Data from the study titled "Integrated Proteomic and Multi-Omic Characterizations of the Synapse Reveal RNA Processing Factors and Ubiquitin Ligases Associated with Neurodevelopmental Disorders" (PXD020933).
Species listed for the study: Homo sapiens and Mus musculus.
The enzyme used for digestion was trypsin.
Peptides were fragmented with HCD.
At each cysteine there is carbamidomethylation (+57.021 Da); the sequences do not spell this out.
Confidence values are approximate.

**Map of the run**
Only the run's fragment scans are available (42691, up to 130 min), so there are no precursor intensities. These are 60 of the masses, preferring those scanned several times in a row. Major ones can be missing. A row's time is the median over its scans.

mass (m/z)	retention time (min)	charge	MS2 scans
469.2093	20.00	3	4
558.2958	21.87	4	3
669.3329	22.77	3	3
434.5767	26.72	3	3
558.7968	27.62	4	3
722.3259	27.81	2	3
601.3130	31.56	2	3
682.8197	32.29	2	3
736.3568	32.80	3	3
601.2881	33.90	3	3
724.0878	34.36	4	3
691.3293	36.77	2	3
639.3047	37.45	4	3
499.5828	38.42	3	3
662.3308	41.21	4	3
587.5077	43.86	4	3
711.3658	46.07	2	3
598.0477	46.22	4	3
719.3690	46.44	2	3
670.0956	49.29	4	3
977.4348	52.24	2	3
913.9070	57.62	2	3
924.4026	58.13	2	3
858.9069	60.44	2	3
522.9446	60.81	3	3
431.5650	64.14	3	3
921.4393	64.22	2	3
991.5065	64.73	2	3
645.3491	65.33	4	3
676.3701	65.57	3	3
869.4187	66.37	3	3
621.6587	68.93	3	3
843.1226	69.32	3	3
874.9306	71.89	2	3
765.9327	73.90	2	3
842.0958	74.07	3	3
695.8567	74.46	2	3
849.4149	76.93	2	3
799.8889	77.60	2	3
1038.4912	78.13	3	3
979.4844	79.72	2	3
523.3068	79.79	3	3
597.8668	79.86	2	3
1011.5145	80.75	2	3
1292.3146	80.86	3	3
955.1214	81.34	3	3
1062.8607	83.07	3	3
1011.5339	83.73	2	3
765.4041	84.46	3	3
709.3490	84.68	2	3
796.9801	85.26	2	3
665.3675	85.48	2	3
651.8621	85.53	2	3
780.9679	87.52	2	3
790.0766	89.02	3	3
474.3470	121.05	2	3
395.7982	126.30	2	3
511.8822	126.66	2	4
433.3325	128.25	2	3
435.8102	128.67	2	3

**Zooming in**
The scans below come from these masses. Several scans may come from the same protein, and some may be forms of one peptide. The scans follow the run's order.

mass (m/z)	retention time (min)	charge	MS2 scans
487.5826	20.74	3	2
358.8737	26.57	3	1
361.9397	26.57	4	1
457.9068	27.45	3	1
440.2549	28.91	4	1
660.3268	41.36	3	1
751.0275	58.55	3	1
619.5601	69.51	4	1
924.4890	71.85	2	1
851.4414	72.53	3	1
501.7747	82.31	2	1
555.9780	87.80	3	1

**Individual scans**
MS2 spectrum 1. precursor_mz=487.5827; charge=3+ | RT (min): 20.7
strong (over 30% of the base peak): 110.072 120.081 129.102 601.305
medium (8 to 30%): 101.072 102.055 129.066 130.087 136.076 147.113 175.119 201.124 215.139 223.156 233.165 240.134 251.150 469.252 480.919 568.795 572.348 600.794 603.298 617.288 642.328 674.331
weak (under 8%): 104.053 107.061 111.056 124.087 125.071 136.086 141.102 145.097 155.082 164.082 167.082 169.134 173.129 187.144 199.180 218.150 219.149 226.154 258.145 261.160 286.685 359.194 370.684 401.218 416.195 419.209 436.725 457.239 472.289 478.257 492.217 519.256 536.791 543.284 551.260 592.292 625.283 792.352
Best candidate: IFVNDDRHVM[+15.9949]AK
Confidence: very strong
Alternative assignments: n/a
Marked peaks:
* 147.113 = y1
* 218.150 = y2
* 436.725 = y7^2+
* 551.260 = y9^2+
* 600.794 = y10^2+
* 674.331 = y11^2+
* 261.160 = b2
* 129.102 = y1-18
* 130.087 = y1-17
* 201.124 = y2-17
* 519.256 = y9-64^2+
* 568.795 = y10-64^2+
* 642.328 = y11-64^2+
* 233.165 = a2
* 104.053 = imm(M)
* 110.072 = imm(H)
* 120.081 = imm(F)

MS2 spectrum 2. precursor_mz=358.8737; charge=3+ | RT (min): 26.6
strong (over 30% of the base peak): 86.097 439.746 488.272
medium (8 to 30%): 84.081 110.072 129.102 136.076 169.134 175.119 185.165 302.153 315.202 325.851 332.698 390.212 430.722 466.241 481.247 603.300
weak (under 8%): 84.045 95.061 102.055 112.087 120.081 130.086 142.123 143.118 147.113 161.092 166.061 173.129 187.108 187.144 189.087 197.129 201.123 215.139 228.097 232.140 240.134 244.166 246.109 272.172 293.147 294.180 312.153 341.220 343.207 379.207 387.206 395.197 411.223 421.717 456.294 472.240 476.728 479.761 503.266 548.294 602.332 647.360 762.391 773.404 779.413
Best candidate: VPVDVAYRR
Confidence: very strong
Alternative assignments: n/a
Marked peaks:
* 175.119 = y1
* 332.698 = y5^2+
* 779.413 = y6
* 390.212 = y6^2+
* 439.746 = y7^2+
* 488.272 = y8^2+
* 325.851 = y8^3+
* 197.129 = b2
* 411.223 = b4
* 548.294 = y4-17
* 647.360 = y5-17
* 762.391 = y6-17
* 479.761 = y8-17^2+
* 169.134 = a2
* 312.153 = int(PVD)
* 112.087 = imm(R-17)
* 136.076 = imm(Y)
Another precursor seems to contribute: ITSGLHSFGR/3 at m/z 358.86, with b2 215.139, y2 232.140, y3 379.207, y4 466.241, y5 603.300, y7 773.404

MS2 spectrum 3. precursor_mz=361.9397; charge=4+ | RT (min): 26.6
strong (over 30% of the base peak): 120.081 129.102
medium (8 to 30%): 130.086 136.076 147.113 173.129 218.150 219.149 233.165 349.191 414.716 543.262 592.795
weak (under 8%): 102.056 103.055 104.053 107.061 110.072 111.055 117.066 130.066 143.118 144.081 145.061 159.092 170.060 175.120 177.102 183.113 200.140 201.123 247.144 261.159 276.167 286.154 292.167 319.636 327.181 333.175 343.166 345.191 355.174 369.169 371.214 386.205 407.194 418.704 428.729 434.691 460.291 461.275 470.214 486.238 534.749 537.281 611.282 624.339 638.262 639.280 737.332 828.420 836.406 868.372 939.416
Compared with scan 1, this peptide measures about 16.00 Da lighter. Shared peaks include scan 1's b2, y1 and y2. Moved by the same mass, divided by the ion's charge: that scan's y7^2+ to 428.729, y9^2+ to 543.262, y10^2+ to 592.795.
Best candidate: IFVNDDRHVMAK
Confidence: very strong
Alternative assignments: n/a
Marked peaks:
* 147.113 = y1
* 218.150 = y2
* 349.191 = y3
* 371.214 = y6^2+
* 428.729 = y7^2+
* 286.154 = y7^3+
* 486.238 = y8^2+
* 543.262 = y9^2+
* 592.795 = y10^2+
* 261.159 = b2
* 129.102 = y1-18
* 130.086 = y1-17
* 200.140 = y2-18
* 201.123 = y2-17
* 534.749 = y9-17^2+
* 233.165 = a2
* 219.149 = int(FV-28)
* 247.144 = int(FV)
* 104.053 = imm(M)
* 110.072 = imm(H)
* 120.081 = imm(F)
Another precursor seems to contribute: GSLGFYKDAK/3 at m/z 362.53, with b2 145.061, y3 333.175, y4 461.275, y5 624.339, y7 828.420

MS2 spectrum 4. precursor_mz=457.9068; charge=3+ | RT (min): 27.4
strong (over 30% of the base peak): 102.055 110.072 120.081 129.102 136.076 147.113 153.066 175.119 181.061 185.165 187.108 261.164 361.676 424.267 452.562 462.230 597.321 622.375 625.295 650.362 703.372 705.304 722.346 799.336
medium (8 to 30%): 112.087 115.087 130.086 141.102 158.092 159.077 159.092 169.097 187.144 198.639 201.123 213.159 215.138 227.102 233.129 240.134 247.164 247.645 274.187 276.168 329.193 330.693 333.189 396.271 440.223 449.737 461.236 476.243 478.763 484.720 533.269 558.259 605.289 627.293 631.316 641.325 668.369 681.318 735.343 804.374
Best candidate: GRPLPEPYEASR
Confidence: very strong
Alternative assignments: n/a
Marked peaks:
* 175.119 = y1
* 333.189 = y3
* 462.230 = y4
* 625.295 = y5
* 722.346 = y6
* 361.676 = y6^2+
* 424.267 = b4
* 261.164 = b5^2+
* 650.362 = b6
* 158.092 = y1-17
* 396.271 = a4
* 102.055 = imm(E)
* 112.087 = imm(R-17)
* 136.076 = imm(Y)

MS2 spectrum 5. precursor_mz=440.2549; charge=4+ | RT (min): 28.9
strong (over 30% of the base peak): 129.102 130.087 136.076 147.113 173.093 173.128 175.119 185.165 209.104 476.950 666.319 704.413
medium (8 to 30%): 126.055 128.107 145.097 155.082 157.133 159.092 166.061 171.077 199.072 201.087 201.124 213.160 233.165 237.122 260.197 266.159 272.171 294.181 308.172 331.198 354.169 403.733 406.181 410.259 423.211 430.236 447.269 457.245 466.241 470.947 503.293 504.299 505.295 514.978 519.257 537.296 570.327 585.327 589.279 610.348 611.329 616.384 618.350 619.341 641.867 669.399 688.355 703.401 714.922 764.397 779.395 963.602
Best candidate: ESIAEHKPHIDKLLK
Confidence: weak
Alternative assignments: ESIAEHKPHIDKILK - weak
Marked peaks under the best match:
* 147.113 = y1
* 260.197 = y2
* 963.602 = y8
* 410.259 = y10^3+
* 714.922 = y12^2+
* 476.950 = y12^3+
* 129.102 = y1-18
* 130.087 = y1-17
* 199.072 = b2-18

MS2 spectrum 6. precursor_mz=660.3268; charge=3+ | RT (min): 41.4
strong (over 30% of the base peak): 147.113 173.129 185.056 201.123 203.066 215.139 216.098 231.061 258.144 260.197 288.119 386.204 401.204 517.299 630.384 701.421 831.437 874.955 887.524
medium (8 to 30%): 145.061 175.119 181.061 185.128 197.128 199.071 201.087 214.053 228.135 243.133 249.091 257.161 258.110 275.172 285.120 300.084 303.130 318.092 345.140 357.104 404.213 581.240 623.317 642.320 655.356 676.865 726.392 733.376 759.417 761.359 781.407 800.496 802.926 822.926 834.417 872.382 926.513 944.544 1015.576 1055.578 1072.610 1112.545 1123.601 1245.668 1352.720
Best candidate: DDSGSGSKTEQSVALLEQK
Confidence: very strong
Alternative assignments: n/a
Marked peaks:
* 147.113 = y1
* 275.172 = y2
* 404.213 = y3
* 517.299 = y4
* 630.384 = y5
* 701.421 = y6
* 800.496 = y7
* 887.524 = y8
* 1015.576 = y9
* 1245.668 = y11
* 759.417 = y14^2+
* 802.926 = y15^2+
* 831.437 = y16^2+
* 874.955 = y17^2+
* 231.061 = b2
* 318.092 = b3
* 257.161 = y2-18
* 258.144 = y2-17
* 386.204 = y3-18
* 822.926 = y16-17^2+
* 300.084 = b3-18
* 357.104 = b4-18
* 581.240 = b12-18^2+
* 203.066 = a2
* 145.061 = int(SG)
* 185.128 = int(AL)
* 215.139 = int(LE-28)
* 216.098 = int(QS)
* 243.133 = int(LE)
* 258.110 = int(EQ)
* 345.140 = int(EQS)

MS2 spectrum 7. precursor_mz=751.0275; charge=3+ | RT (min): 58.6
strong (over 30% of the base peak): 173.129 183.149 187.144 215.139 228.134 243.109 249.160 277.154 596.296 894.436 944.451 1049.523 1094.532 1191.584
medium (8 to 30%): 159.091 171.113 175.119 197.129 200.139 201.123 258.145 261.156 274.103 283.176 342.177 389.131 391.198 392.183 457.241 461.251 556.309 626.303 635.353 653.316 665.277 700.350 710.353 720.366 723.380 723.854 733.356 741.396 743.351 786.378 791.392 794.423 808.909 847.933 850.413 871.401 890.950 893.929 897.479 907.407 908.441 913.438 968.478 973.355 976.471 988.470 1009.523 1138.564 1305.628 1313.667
Best candidate: GASGYPGAERNLLEYSYFEK
Confidence: weak
Alternative assignments: n/a
Marked peaks:
* 1191.584 = y9
* 596.296 = y9^2+
* 1305.628 = y10
* 653.316 = y10^2+
* 908.441 = y15^2+
* 258.145 = y2-18

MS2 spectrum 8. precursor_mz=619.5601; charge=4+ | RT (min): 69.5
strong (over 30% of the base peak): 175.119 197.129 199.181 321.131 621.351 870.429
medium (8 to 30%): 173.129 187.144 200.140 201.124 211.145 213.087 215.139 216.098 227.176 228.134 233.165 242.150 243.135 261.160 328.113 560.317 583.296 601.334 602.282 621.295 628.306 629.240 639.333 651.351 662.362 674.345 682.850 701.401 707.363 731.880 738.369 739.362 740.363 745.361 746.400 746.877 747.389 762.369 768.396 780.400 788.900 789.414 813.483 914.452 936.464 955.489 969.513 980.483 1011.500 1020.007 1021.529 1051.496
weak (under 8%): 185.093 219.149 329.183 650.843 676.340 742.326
Best candidate: GALPDDTEALQSLIDTHKEFM[+15.9949]K
Confidence: strong
Alternative assignments: n/a
Marked peaks:
* 936.464 = y7
* 1051.496 = y8
* 639.333 = y10^2+
* 682.850 = y11^2+
* 746.877 = y12^2+
* 1011.500 = y17^2+
* 745.361 = y19^3+
* 242.150 = b3
* 738.369 = y12-17^2+

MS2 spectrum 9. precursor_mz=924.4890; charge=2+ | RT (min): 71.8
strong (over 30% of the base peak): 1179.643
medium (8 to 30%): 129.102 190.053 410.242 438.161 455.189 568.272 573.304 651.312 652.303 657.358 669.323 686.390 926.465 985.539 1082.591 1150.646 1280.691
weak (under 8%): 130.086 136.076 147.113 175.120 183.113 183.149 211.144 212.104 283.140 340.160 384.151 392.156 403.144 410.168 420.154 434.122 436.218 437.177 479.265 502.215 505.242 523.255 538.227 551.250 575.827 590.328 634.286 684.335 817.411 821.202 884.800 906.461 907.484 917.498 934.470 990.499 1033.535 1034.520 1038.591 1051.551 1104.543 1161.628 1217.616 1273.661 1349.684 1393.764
Best candidate: DGPNALTPPPTTPE[+14.0157]WIK
Confidence: strong
Alternative assignments: n/a
Marked peaks:
* 147.113 = y1
* 686.390 = y5
* 985.539 = y8
* 1082.591 = y9
* 1179.643 = y10
* 590.328 = y10^2+
* 1280.691 = y11
* 1393.764 = y12
* 384.151 = b4
* 455.189 = b5
* 568.272 = b6
* 669.323 = b7
* 129.102 = y1-18
* 130.086 = y1-17
* 1161.628 = y10-18
* 437.177 = b5-18
* 438.161 = b5-17
* 551.250 = b6-17
* 651.312 = b7-18
* 652.303 = b7-17
* 212.104 = int(PN)
* 283.140 = int(PNA)
* 340.160 = int(GPNA)

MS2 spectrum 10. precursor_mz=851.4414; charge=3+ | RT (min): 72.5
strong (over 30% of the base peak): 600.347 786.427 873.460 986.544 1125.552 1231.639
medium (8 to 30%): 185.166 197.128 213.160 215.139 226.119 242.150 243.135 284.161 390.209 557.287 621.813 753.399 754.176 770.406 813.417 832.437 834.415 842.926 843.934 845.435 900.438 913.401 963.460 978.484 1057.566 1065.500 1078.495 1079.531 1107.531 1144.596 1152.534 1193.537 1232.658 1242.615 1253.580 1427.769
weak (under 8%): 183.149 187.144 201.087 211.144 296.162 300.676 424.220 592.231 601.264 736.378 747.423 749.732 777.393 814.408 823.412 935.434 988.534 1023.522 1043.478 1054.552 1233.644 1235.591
Best candidate: IVSAGEQQSPQPVSSALSWPITGGR
Confidence: very strong
Alternative assignments: n/a
Marked peaks:
* 390.209 = y4
* 600.347 = y6
* 300.676 = y6^2+
* 786.427 = y7
* 873.460 = y8
* 986.544 = y9
* 1057.566 = y10
* 1144.596 = y11
* 1231.639 = y12
* 1427.769 = y14
* 213.160 = b2
* 557.287 = b6
* 813.417 = b8
* 900.438 = b9
* 1125.552 = b11
* 1107.531 = b11-18
* 185.166 = a2
* 845.435 = precursor-18^3+
* 183.149 = int(PI-28)
* 187.144 = int(IT-28)
* 197.128 = int(PV)
* 211.144 = int(PI)
* 215.139 = int(IT)
* 226.119 = int(PQ)
* 284.161 = int(PVS)

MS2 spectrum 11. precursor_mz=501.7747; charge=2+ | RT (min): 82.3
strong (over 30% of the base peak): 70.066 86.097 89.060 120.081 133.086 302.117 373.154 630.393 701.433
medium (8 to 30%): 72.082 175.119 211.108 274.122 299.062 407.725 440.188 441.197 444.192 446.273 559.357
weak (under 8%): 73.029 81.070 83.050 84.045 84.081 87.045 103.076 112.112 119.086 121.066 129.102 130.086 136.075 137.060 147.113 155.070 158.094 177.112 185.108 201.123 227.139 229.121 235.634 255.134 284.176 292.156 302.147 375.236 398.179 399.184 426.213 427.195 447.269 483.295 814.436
Best candidate: [+27.9949]-CLAALASLR
Confidence: strong
Alternative assignments: n/a
Marked peaks:
* 175.119 = y1
* 375.236 = y3
* 446.273 = y4
* 559.357 = y5
* 630.393 = y6
* 701.433 = y7
* 302.117 = b2
* 373.154 = b3
* 444.192 = b4
* 158.094 = y1-17
* 274.122 = a2
* 201.123 = int(SL)
* 86.097 = imm(L/I)

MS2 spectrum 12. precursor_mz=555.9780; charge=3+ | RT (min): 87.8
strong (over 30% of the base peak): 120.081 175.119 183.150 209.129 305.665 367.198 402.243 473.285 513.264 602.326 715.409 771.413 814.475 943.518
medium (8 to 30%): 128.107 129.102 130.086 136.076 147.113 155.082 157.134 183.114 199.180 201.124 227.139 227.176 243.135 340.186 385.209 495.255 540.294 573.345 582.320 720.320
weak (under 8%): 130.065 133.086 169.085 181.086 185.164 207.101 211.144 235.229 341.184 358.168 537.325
Best candidate: none found

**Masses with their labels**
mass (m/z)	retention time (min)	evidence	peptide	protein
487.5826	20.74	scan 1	IFVNDDRHVM[+15.9949]AK	ILF3
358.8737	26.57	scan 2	VPVDVAYRR	PLEC (or a close relative)
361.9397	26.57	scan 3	IFVNDDRHVMAK	ILF3
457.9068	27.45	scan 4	GRPLPEPYEASR	LLGL1
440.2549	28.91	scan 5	ESIAEHKPHIDKLLK (I or L uncertain)	MACF1
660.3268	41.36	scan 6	DDSGSGSKTEQSVALLEQK	MACF1
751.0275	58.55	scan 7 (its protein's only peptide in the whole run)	GASGYPGAERNLLEYSYFEK (uncertain)	ZNF738, if the peptide is right (rests on one peptide)
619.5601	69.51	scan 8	GALPDDTEALQSLIDTHKEFM[+15.9949]K	MACF1
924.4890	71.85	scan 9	DGPNALTPPPTTPE[+14.0157]WIK	ATP1A1
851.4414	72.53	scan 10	IVSAGEQQSPQPVSSALSWPITGGR	LLGL1
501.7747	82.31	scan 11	[+27.9949]-CLAALASLR	ILF3
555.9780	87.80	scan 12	unassigned	-

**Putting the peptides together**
- Scans 1, 3 and 11: 2 peptides of Interleukin enhancer-binding factor 3 (ILF3, Q12906). These scans cover residues 6-17 and 203-211 of its 894 residues.
- Scans 4 and 10: 2 peptides of Lethal(2) giant larvae protein homolog 1 (LLGL1, Q15334). These scans cover residues 412-436 and 800-811 of its 1064 residues.
- Scans 5, 6 and 8: 3 peptides of Microtubule-actin cross-linking factor 1, isoforms 1/2/3/4/5 (MACF1, Q9UPN3). These scans cover residues 5828-5842, 6404-6422 and 6796-6817 of its 7388 residues.